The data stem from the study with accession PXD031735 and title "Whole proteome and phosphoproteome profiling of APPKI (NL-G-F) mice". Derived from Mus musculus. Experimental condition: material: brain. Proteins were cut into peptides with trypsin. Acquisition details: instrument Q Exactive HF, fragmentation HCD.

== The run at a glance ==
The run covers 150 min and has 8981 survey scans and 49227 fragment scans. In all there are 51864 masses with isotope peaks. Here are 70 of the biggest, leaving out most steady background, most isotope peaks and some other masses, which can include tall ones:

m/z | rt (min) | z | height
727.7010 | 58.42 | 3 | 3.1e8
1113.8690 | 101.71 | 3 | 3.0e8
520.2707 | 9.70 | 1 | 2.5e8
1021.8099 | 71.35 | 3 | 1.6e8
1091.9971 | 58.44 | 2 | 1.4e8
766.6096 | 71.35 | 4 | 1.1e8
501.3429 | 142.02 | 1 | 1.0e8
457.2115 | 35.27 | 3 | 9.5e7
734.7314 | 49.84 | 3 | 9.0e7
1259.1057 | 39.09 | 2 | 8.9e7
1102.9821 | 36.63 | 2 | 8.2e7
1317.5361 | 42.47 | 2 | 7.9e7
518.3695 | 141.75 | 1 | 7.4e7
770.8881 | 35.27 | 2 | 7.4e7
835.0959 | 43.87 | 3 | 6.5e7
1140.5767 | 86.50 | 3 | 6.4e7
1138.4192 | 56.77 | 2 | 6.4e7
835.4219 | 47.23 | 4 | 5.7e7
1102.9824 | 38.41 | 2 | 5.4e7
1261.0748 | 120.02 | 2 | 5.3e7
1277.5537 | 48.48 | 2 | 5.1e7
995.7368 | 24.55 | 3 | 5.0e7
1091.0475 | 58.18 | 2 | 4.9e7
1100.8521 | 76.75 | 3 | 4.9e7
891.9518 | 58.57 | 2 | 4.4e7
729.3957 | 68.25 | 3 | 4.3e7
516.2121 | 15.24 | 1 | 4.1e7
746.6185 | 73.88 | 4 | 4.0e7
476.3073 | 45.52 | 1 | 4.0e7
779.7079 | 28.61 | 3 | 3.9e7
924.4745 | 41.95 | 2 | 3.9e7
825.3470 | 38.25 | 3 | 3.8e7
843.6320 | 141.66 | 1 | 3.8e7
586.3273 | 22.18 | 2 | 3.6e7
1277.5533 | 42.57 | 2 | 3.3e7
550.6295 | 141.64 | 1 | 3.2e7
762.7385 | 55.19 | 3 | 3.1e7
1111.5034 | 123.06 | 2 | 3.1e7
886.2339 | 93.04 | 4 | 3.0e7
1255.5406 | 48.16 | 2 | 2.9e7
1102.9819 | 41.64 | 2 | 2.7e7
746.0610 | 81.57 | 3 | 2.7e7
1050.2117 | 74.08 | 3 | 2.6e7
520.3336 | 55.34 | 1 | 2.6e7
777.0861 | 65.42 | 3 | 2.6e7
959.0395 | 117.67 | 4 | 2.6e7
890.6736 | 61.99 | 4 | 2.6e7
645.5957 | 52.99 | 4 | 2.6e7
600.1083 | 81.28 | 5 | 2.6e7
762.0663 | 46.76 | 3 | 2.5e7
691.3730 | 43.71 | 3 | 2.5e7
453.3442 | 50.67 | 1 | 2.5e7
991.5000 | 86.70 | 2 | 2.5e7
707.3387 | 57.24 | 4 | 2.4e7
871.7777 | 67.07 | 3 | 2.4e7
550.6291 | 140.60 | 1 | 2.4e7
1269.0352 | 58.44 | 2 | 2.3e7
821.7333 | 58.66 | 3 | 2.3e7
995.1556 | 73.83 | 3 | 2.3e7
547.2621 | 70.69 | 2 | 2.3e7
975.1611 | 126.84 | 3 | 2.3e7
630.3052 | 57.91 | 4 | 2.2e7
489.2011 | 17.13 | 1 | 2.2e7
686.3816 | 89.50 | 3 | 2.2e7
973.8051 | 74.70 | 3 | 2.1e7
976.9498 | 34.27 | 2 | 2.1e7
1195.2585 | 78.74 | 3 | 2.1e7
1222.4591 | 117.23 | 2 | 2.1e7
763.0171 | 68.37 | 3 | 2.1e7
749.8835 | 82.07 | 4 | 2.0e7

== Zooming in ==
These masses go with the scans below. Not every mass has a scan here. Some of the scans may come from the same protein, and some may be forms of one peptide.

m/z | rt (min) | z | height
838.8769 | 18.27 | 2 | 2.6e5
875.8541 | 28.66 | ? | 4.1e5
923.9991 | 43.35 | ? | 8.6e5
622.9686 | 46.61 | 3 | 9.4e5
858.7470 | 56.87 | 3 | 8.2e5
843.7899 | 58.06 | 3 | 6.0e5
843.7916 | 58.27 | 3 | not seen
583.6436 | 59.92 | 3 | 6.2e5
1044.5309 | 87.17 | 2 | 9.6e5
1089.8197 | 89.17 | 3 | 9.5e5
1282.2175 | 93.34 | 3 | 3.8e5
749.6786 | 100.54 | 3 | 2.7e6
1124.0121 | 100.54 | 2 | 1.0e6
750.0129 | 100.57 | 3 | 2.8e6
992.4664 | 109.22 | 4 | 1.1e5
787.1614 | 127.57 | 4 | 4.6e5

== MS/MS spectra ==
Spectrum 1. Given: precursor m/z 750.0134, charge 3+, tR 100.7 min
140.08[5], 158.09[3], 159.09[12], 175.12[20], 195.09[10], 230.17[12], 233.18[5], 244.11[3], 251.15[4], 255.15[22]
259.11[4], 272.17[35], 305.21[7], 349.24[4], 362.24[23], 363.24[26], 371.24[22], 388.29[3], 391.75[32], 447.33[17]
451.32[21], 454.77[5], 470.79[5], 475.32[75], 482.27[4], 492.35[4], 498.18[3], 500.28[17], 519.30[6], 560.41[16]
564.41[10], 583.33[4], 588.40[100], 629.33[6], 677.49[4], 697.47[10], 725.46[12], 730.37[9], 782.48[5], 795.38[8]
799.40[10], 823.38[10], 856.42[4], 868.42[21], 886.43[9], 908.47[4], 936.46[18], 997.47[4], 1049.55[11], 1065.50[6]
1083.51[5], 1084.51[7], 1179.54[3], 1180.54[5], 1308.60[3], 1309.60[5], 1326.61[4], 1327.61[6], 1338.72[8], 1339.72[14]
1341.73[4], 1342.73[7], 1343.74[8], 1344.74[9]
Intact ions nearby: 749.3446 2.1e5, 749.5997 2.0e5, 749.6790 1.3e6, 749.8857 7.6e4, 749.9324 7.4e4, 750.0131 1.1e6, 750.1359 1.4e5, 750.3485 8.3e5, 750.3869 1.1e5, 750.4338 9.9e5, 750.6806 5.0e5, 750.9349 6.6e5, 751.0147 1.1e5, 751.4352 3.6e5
Candidate: (tmtpro)-GLLHGWS(ph)QSS(ph)TEEVPR isolated at M+1
Match confidence: fair, 80%
Other candidates: (tmtpro)-GLLHGWS(ph)QS(ph)STEEVPR isolated at M+1 - speculative, 15%
Too few site-determining ions to place the modification firmly.
Peak annotations (first sequence): 158.09 [y1-NH3], 159.09 [imm. W], 175.12 [y1], 195.09 [internal HG], 244.11 [internal GW], 251.15 [internal LH], 255.15 [y2-NH3], 272.17 [y2], 305.21 [cleaved tag], 362.24 [b1], 363.24 [b4^2], 371.24 [y3], 391.75 [b5^2], 447.33 [a2], 475.32 [b2], 482.27 [y4-H2O], 500.28 [y4], 519.30 [b7-H3PO4^2], 560.41 [a3], 583.33 [b8-H3PO4^2], 588.40 [b3], 629.33 [y5], 697.47 [a4], 725.46 [b4], 730.37 [y6], 782.48 [b5], 799.40 [y7-H3PO4], 886.43 [y8-H3PO4]

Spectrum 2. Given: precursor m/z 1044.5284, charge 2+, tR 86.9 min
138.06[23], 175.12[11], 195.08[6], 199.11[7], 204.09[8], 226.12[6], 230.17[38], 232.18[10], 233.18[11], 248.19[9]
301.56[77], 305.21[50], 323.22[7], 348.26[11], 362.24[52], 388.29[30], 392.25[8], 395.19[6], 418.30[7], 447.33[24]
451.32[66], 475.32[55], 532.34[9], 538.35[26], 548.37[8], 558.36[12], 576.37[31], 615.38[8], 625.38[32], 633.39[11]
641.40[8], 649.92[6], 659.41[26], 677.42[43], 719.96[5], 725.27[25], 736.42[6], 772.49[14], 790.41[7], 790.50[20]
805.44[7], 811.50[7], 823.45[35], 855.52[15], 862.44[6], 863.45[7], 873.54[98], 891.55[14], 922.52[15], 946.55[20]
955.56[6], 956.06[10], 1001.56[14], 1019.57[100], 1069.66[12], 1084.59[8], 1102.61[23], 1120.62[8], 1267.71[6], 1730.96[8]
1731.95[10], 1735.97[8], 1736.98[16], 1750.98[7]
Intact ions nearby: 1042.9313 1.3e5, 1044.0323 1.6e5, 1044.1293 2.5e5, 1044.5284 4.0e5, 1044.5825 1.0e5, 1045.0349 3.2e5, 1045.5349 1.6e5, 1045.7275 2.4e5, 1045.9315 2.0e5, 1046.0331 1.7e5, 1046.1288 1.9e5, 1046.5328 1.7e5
Candidate: (tmtpro)-GLTTLT(ph)PVS(ph)ESSK(tmtpro)
Match confidence: good, 95%
Other candidates: none
Peak annotations: 305.21 [cleaved tag], 362.24 [b1], 447.33 [a2], 451.32 [y1], 475.32 [b2], 538.35 [y2], 548.37 [a3], 558.36 [b3-H2O], 576.37 [b3], 625.38 [y3], 659.41 [b4-H2O], 677.42 [b4], 736.42 [y4-H2O], 772.49 [b5-H2O], 790.50 [b5], 823.45 [y5-H3PO4], 873.54 [b6-H3PO4], 922.52 [y6-H3PO4], 1019.57 [y7-H3PO4], 1069.66 [b8-H3PO4]

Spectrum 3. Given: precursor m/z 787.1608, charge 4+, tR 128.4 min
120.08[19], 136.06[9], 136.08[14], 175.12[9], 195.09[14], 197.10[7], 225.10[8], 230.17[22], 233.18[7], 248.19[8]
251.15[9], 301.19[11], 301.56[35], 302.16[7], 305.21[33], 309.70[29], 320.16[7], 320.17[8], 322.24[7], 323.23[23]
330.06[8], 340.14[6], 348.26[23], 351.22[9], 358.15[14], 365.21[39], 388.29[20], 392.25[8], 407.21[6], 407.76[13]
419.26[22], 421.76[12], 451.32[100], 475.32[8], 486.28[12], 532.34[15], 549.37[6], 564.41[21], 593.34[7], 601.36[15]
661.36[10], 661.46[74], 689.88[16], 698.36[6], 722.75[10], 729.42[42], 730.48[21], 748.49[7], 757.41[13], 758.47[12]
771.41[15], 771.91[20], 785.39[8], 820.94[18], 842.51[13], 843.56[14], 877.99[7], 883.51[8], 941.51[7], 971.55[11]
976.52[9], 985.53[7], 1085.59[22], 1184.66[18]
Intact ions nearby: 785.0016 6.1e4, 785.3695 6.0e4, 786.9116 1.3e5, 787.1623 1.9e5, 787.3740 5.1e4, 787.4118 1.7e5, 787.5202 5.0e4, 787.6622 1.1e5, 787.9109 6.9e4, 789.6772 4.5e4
Candidate: (tmtpro)-NLS(ph)QIENVHGYVLQSHIS(ph)PLK(tmtpro) isolated at M+1
Match confidence: good, 95%
Other candidates: none
Peak annotations: 136.08 [imm. Y], 195.09 [internal HG], 197.10 [internal SH-CO], 225.10 [internal SH], 251.15 [internal HI], 305.21 [cleaved tag], 320.16 [internal GYV], 358.15 [internal HGY], 419.26 [b1], 451.32 [y1], 532.34 [b2], 564.41 [y2], 601.36 [b3-H3PO4], 661.36 [b9-H3PO4^2], 661.46 [y3], 689.88 [b10-H3PO4^2], 729.42 [b4-H3PO4], 730.48 [y4-H3PO4], 771.41 [b11-H3PO4^2], 771.91 [b11-H3PO4^2 13C], 820.94 [b12-H3PO4^2], 842.51 [b5-H3PO4], 843.56 [y5-H3PO4], 941.51 [b14-H3PO4^2], 971.55 [b6-H3PO4], 1085.59 [b7-H3PO4], 1184.66 [b8-H3PO4]

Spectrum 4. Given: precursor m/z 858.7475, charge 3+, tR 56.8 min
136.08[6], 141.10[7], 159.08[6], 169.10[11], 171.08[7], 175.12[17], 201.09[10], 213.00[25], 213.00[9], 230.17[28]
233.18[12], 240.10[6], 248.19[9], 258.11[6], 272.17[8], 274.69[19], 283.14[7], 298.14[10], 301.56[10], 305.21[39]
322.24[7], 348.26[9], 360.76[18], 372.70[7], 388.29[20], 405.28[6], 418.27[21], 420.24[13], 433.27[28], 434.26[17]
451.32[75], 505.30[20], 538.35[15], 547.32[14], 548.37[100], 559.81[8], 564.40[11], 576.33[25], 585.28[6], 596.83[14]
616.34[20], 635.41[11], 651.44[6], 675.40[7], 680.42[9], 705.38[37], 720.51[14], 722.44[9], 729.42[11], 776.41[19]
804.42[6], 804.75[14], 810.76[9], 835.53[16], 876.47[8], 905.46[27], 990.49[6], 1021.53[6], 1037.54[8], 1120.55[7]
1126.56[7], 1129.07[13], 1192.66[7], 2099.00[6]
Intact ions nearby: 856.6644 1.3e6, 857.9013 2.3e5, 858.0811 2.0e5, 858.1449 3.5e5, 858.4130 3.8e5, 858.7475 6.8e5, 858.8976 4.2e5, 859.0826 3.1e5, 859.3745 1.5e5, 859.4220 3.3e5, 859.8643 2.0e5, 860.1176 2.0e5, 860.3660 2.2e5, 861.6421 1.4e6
Candidate: (tmtpro)-QNAEIWS(ph)S(ph)TEETVSPK(tmtpro)
Match confidence: tentative, 40%
Other candidates: (tmtpro)-QNAEIWS(ph)ST(ph)EETVSPK(tmtpro) - speculative, 25%; (tmtpro)-QNAEIWSS(ph)T(ph)EETVSPK(tmtpro) - speculative, 15%
Too few site-determining ions to place the modification firmly.
Peak annotations (first sequence): 274.69 [y2^2], 305.21 [cleaved tag], 405.28 [a1], 433.27 [b1], 451.32 [y1], 547.32 [b2], 548.37 [y2], 635.41 [y3]

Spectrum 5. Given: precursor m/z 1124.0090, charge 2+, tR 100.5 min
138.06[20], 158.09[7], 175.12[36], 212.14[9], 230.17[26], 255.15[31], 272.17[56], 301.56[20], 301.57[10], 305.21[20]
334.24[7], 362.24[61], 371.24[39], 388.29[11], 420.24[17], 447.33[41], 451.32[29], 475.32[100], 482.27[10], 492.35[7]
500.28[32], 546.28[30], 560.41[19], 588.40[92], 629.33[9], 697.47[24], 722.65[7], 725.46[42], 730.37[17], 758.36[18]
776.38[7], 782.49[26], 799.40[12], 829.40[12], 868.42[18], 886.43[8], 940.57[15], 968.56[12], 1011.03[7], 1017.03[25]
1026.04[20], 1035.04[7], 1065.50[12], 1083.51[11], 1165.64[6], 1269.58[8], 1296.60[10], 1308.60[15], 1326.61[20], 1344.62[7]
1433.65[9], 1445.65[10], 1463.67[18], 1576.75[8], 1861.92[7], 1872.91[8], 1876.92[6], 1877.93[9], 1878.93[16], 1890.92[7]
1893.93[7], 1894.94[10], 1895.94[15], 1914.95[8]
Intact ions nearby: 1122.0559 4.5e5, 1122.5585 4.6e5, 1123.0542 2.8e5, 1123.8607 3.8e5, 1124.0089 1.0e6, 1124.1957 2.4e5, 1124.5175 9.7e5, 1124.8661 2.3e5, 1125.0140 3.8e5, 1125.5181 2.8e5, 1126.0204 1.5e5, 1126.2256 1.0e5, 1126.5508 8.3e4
Candidate: (tmtpro)-GLLHGWS(ph)QSS(ph)TEEVPR
Match confidence: good, 90%
Other candidates: (tmtpro)-GLLHGWS(ph)QS(ph)STEEVPR - speculative, 5%
Too few site-determining ions to place the modification firmly.
Peak annotations (first sequence): 158.09 [y1-NH3], 175.12 [y1], 255.15 [y2-NH3], 272.17 [y2], 305.21 [cleaved tag], 334.24 [a1], 362.24 [b1], 371.24 [y3], 447.33 [a2], 475.32 [b2], 482.27 [y4-H2O], 500.28 [y4], 560.41 [a3], 588.40 [b3], 629.33 [y5], 697.47 [a4], 725.46 [b4], 730.37 [y6], 782.49 [b5], 799.40 [y7-H3PO4], 886.43 [y8-H3PO4], 940.57 [a6], 968.56 [b6], 1165.64 [b8-H3PO4]

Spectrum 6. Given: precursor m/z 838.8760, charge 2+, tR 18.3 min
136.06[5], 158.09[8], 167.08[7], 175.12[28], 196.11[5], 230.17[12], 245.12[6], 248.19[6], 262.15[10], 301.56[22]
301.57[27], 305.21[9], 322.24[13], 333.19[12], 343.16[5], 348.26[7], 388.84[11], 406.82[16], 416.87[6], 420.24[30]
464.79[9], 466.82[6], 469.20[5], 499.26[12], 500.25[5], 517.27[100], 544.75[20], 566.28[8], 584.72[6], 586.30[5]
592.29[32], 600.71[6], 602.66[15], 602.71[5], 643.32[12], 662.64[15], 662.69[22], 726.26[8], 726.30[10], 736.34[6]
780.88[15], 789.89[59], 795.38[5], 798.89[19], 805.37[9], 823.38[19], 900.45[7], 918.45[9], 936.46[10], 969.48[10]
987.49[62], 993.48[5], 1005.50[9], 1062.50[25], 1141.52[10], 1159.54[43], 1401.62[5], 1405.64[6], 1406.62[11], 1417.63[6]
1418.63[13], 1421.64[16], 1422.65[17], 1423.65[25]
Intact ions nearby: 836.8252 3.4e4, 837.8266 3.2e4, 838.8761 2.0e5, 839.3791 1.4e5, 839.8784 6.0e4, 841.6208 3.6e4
Candidate: (tmtpro)-DGDSGSLGS(ph)PSASR
Match confidence: firm, 99%
Other candidates: none
Peak annotations: 158.09 [y1-NH3], 175.12 [y1], 245.12 [y2-NH3], 262.15 [y2], 305.21 [cleaved tag], 333.19 [y3], 343.16 [internal PSAS], 420.24 [b1], 499.26 [y5-H2O], 500.25 [y5-NH3], 517.27 [y5], 586.30 [y6-H3PO4], 592.29 [b3], 643.32 [y7-H3PO4], 736.34 [b5], 789.89 [precursor-H3PO4^2], 795.38 [a6], 805.37 [b6-H2O], 823.38 [b6], 900.45 [y10-H3PO4], 918.45 [b7-H2O], 936.46 [b7], 987.49 [y11-H3PO4], 993.48 [b8], 1062.50 [b9-H3PO4]

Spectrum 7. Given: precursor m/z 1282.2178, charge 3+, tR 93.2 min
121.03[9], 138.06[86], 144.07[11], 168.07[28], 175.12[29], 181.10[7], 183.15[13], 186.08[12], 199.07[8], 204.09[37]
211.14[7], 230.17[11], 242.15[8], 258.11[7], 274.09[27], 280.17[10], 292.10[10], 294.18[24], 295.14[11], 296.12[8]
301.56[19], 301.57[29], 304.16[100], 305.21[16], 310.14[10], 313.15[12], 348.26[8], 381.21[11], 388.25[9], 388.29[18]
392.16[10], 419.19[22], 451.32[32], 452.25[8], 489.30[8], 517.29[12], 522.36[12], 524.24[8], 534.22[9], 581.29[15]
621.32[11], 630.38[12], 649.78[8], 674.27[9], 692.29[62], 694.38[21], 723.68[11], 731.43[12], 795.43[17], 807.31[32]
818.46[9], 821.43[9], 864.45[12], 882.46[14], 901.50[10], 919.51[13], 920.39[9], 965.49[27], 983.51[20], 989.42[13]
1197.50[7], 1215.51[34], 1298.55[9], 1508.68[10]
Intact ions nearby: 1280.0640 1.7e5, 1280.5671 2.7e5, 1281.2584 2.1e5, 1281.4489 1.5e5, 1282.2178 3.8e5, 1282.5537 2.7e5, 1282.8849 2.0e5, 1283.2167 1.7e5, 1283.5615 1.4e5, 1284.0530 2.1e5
Candidate: (tmtpro)-M(ox)ELTSTPSQES(ph)AGGDLQS(ph)PLTPESIN(deam)GTDDER isolated at M+1
Match confidence: good, 90%
Other candidates: none
Peak annotations: 175.12 [y1], 183.15 [internal PL-CO], 211.14 [internal PL], 242.15 [internal LQ], 258.11 [internal QE], 295.14 [internal PSQ-H2O], 304.16 [y2], 305.21 [cleaved tag], 313.15 [internal PSQ], 419.19 [y3], 452.25 [b1], 517.29 [b2-CH4SO], 534.22 [y4], 581.29 [b2], 630.38 [b3-CH4SO], 674.27 [y6-H2O], 692.29 [y6], 694.38 [b3], 731.43 [b4-CH4SO], 795.43 [b4], 807.31 [y7], 818.46 [b5-CH4SO], 864.45 [b5-H2O], 882.46 [b5], 919.51 [b6-CH4SO], 920.39 [y8], 965.49 [b6-H2O], 983.51 [b6], 989.42 [y9-H2O], 1215.51 [y11-H2O]

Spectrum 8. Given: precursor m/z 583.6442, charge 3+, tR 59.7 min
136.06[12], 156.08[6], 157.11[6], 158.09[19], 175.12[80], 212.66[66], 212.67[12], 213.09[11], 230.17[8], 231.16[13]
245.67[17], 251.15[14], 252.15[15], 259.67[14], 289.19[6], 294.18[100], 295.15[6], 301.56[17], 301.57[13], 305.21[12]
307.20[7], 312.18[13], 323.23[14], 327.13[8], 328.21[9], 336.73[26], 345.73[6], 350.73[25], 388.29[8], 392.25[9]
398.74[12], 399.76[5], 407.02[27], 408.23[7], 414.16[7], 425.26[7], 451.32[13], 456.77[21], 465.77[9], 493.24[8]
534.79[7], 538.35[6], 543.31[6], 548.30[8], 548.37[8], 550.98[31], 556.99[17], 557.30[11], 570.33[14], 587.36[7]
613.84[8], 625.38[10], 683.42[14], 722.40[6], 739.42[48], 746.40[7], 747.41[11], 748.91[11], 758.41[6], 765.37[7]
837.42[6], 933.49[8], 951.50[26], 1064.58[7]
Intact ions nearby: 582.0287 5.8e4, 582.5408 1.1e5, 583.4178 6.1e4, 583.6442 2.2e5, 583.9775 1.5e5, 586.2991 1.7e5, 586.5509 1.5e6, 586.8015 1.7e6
Candidate: (tmtpro)-RGS(ph)LPDNSILHR
Match confidence: firm, 99%
Other candidates: none
Peak annotations: 157.11 [y1-H2O], 158.09 [y1-NH3], 175.12 [y1], 213.09 [internal PD], 231.16 [b1^2], 251.15 [internal LH], 259.67 [b2^2], 294.18 [b3-H3PO4^2], 295.15 [y2-NH3], 305.21 [cleaved tag], 312.18 [y2], 327.13 [internal PDN], 350.73 [b4-H3PO4^2], 408.23 [y3-NH3], 414.16 [internal PDNS], 425.26 [y3], 456.77 [b6-H3PO4^2], 538.35 [y4], 550.98 [precursor-H3PO4^3], 557.30 [b8-H3PO4^2], 587.36 [b3-H3PO4], 613.84 [b9-H3PO4^2], 625.38 [y5], 722.40 [y6-NH3], 739.42 [y6], 837.42 [y7-NH3], 933.49 [y8-H2O], 951.50 [y8], 1064.58 [y9]

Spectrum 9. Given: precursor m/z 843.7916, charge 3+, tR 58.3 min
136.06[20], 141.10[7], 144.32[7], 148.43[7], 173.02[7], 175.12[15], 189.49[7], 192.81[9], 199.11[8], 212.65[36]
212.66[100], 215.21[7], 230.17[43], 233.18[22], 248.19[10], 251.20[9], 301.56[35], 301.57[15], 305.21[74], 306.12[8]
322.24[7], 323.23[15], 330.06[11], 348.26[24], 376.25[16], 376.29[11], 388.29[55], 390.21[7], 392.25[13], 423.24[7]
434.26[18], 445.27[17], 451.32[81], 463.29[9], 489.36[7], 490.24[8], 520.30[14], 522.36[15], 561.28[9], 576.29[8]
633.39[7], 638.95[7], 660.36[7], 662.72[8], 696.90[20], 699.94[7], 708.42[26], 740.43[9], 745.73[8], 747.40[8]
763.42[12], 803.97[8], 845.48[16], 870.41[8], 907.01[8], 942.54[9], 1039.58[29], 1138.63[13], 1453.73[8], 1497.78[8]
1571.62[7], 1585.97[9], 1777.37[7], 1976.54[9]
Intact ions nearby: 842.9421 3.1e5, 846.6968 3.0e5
Candidate: (tmtpro)-VETEK(tmtpro)QS(ph)PPHGEAK(tmtpro)
Match confidence: good, 95%
Other candidates: none
Peak annotations: 305.21 [cleaved tag], 376.29 [a1], 423.24 [y5^2], 451.32 [y1], 520.30 [y7^2], 522.36 [y2], 633.39 [y3-H2O], 696.90 [b7-H3PO4^2], 708.42 [y4], 763.42 [b4], 845.48 [y5], 942.54 [y6], 1039.58 [y7]

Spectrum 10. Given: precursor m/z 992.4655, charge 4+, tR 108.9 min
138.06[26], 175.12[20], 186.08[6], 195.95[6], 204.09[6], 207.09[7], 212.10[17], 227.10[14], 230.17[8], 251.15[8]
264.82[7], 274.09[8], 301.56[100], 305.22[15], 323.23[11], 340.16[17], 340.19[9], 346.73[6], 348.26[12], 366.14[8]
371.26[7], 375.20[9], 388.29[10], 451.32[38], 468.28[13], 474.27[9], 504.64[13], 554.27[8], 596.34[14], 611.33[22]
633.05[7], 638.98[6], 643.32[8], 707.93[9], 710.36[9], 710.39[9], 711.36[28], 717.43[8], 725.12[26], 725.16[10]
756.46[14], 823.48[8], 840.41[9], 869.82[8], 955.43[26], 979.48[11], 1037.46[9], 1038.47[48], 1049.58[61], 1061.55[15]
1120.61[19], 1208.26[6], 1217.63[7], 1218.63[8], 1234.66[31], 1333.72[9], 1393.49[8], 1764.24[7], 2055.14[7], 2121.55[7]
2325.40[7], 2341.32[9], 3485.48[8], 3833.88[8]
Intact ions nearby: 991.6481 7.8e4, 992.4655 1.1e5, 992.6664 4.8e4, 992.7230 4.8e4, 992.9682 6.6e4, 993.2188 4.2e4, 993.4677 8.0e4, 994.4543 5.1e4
Candidate: (tmtpro)-YQDEDT(ph)PPLEHS(ph)PAHLPNQVNAPELVHVAER
Match confidence: firm, 99%
Other candidates: none
Peak annotations: 175.12 [y1], 305.22 [cleaved tag], 340.16 [internal PNQ], 340.19 [internal PLE], 375.20 [y3], 468.28 [b1], 474.27 [y4], 596.34 [b2], 611.33 [y5], 710.39 [y6], 711.36 [b3], 823.48 [y7], 840.41 [b4], 955.43 [b5], 1038.47 [b6-H3PO4], 1049.58 [y9], 1120.61 [y10], 1217.63 [y11-NH3], 1218.63 [y11-NH3 13C], 1234.66 [y11], 1333.72 [y12]

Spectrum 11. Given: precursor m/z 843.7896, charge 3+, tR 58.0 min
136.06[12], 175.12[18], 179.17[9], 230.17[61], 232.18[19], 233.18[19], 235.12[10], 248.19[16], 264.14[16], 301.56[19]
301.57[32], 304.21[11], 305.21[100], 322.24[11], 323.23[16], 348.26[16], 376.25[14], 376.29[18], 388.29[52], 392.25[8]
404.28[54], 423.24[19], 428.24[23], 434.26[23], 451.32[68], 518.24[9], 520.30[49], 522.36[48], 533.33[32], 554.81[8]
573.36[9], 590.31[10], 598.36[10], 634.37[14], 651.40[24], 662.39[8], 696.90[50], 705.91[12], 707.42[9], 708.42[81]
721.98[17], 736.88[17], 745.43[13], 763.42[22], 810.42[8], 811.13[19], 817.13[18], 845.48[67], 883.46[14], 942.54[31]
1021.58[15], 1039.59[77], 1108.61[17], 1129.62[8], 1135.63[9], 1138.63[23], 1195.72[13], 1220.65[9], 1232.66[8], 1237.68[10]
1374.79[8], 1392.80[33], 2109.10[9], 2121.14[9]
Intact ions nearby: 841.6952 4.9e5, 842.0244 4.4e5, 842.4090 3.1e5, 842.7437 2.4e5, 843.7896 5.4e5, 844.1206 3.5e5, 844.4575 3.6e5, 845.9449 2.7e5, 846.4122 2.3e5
Same precursor as scan 9 and at about the same time. The peaks in common include scan 9's y1, y2, y4, y5, y5^2, y6, y7 and y7^2.
Candidate: (tmtpro)-VETEK(tmtpro)QS(ph)PPHGEAK(tmtpro)
Match confidence: firm, 99%
Other candidates: none
Peak annotations: 235.12 [internal PH], 305.21 [cleaved tag], 376.29 [a1], 404.28 [b1], 423.24 [y5^2], 451.32 [y1], 518.24 [internal PPHGE], 520.30 [y7^2], 522.36 [y2], 533.33 [b2], 554.81 [y8-H3PO4^2], 598.36 [b5^2], 634.37 [b3], 651.40 [y3], 662.39 [b6^2], 696.90 [b7-H3PO4^2], 708.42 [y4], 736.88 [b7-H2O^2], 745.43 [b8-H3PO4^2], 763.42 [b4], 811.13 [precursor-H3PO4^3], 845.48 [y5], 942.54 [y6], 1021.58 [y7-H2O], 1039.59 [y7], 1108.61 [y8-H3PO4], 1195.72 [b5], 1392.80 [b7-H3PO4]

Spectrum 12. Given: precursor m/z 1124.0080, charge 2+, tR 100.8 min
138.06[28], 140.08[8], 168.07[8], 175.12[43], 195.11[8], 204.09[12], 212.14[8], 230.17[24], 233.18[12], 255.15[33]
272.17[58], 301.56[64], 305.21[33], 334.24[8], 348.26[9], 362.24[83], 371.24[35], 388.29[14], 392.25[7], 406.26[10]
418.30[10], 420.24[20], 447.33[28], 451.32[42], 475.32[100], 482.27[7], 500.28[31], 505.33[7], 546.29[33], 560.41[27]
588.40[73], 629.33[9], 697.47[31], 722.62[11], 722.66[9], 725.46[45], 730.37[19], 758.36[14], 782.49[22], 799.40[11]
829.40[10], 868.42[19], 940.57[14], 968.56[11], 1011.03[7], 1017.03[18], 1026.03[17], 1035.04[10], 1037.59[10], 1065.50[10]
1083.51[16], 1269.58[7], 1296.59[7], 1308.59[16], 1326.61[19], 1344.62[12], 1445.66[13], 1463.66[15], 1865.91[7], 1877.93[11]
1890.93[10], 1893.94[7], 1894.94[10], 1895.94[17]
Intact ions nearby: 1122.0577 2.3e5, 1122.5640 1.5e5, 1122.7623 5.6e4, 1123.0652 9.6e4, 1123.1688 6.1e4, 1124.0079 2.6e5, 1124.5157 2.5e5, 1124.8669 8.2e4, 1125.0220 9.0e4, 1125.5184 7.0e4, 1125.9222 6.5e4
Candidate: (tmtpro)-GLLHGWS(ph)QSS(ph)TEEVPR
Match confidence: tentative, 50%
Other candidates: (tmtpro)-GLLHGWSQS(ph)S(ph)TEEVPR - speculative, 35%
Too few site-determining ions to place the modification firmly.
Peak annotations (first sequence): 175.12 [y1], 255.15 [y2-NH3], 272.17 [y2], 305.21 [cleaved tag], 334.24 [a1], 362.24 [b1], 371.24 [y3], 447.33 [a2], 475.32 [b2], 482.27 [y4-H2O], 500.28 [y4], 560.41 [a3], 588.40 [b3], 629.33 [y5], 697.47 [a4], 725.46 [b4], 730.37 [y6], 782.49 [b5], 799.40 [y7-H3PO4], 940.57 [a6], 968.56 [b6], 1037.59 [b7-H3PO4]

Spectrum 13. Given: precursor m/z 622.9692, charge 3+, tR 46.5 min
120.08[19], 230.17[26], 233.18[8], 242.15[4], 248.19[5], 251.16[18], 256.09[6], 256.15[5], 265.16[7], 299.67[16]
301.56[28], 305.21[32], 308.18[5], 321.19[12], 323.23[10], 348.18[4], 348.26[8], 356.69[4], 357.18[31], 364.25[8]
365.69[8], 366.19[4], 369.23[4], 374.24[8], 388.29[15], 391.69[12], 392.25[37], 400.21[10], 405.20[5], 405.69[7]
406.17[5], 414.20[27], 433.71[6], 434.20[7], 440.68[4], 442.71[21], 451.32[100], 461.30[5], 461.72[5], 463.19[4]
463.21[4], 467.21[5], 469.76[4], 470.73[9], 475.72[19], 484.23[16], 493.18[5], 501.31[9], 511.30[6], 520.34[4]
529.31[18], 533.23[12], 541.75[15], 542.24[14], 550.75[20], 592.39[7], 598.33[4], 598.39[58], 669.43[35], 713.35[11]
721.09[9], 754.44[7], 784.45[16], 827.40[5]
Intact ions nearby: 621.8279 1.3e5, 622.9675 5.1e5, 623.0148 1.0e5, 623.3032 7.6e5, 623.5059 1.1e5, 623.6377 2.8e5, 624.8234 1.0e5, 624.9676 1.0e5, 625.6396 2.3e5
Candidate: (tmtpro)-SHS(ph)DNGTDAFK(tmtpro)
Match confidence: firm, 98%
Other candidates: none
Peak annotations: 120.08 [imm. F], 256.15 [b2-H2O^2], 265.16 [b2^2], 299.67 [b3-H3PO4^2], 305.21 [cleaved tag], 357.18 [b4-H3PO4^2], 364.25 [a1], 392.25 [b1], 406.17 [b4^2], 414.20 [b5-H3PO4^2], 442.71 [b6-H3PO4^2], 451.32 [y1], 463.19 [b5^2], 501.31 [a2], 511.30 [b2-H2O], 529.31 [b2], 550.75 [b8-H3PO4^2], 598.33 [b3-H3PO4], 598.39 [y2], 669.43 [y3], 713.35 [b4-H3PO4], 784.45 [y4], 827.40 [b5-H3PO4]

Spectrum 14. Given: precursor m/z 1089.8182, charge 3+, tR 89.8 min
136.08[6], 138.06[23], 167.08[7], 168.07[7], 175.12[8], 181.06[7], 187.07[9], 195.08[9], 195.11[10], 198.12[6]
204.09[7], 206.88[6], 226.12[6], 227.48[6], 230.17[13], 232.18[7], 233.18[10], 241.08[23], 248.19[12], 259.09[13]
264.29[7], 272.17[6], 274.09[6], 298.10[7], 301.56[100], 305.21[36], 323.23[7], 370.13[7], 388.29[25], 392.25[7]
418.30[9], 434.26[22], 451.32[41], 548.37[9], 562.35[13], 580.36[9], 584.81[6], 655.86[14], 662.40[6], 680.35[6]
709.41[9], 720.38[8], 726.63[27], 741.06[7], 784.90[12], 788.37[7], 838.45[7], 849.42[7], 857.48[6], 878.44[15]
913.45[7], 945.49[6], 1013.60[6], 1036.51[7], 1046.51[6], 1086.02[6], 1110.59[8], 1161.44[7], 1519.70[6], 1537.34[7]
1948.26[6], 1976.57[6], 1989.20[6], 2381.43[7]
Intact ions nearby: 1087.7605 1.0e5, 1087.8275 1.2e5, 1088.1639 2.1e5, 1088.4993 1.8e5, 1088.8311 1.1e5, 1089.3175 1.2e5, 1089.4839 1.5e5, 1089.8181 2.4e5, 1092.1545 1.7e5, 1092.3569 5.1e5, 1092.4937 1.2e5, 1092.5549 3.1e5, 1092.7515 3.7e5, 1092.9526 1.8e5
Candidate: unidentified

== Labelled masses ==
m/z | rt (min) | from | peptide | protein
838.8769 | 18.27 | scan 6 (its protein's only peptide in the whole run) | (tmtpro)-DGDSGSLGS(ph)PSASR | Smpd3 (rests on one peptide)
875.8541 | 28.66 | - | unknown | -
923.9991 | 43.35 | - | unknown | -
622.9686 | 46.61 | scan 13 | (tmtpro)-SHS(ph)DNGTDAFK(tmtpro) | Sorbs2
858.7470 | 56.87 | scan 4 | (tmtpro)-QNAEIWS(ph)S(ph)TEETVSPK(tmtpro) (site uncertain) | Sorbs2
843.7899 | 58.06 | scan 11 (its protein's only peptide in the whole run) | (tmtpro)-VETEK(tmtpro)QS(ph)PPHGEAK(tmtpro) | Arfgef1 (rests on one peptide)
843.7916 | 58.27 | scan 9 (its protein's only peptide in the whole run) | (tmtpro)-VETEK(tmtpro)QS(ph)PPHGEAK(tmtpro) | Arfgef1 (rests on one peptide)
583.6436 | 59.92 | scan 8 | (tmtpro)-RGS(ph)LPDNSILHR | Sorbs2
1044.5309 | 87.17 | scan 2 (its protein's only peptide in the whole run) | (tmtpro)-GLTTLT(ph)PVS(ph)ESSK(tmtpro) | Slc6a8 (rests on one peptide)
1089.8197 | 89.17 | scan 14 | unknown | -
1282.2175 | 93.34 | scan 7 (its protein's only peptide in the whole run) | (tmtpro)-M(ox)ELTSTPSQES(ph)AGGDLQS(ph)PLTPESIN(deam)GTDDER isolated at M+1 | Homer1 (rests on one peptide)
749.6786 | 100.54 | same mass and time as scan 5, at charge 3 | (tmtpro)-GLLHGWS(ph)QSS(ph)TEEVPR (site uncertain) | Sorbs2
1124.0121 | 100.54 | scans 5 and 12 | (tmtpro)-GLLHGWS(ph)QSS(ph)TEEVPR (site uncertain) | Sorbs2
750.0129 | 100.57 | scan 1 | (tmtpro)-GLLHGWS(ph)QSS(ph)TEEVPR isolated at M+1 (site uncertain) | Sorbs2
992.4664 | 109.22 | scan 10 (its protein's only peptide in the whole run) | (tmtpro)-YQDEDT(ph)PPLEHS(ph)PAHLPNQVNAPELVHVAER | Dlg4 (rests on one peptide)
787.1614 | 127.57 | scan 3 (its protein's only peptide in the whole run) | (tmtpro)-NLS(ph)QIENVHGYVLQSHIS(ph)PLK(tmtpro) isolated at M+1 | Dlg2 (rests on one peptide)

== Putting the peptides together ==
- Scans 1, 4, 5, 8, 12 and 13: 4 peptides of Sorbin and SH3 domain-containing protein 2 (Sorbs2, Q3UTJ2). These scans cover residues 237-247, 443-458, 568-583 and 827-838 of its 1180 residues.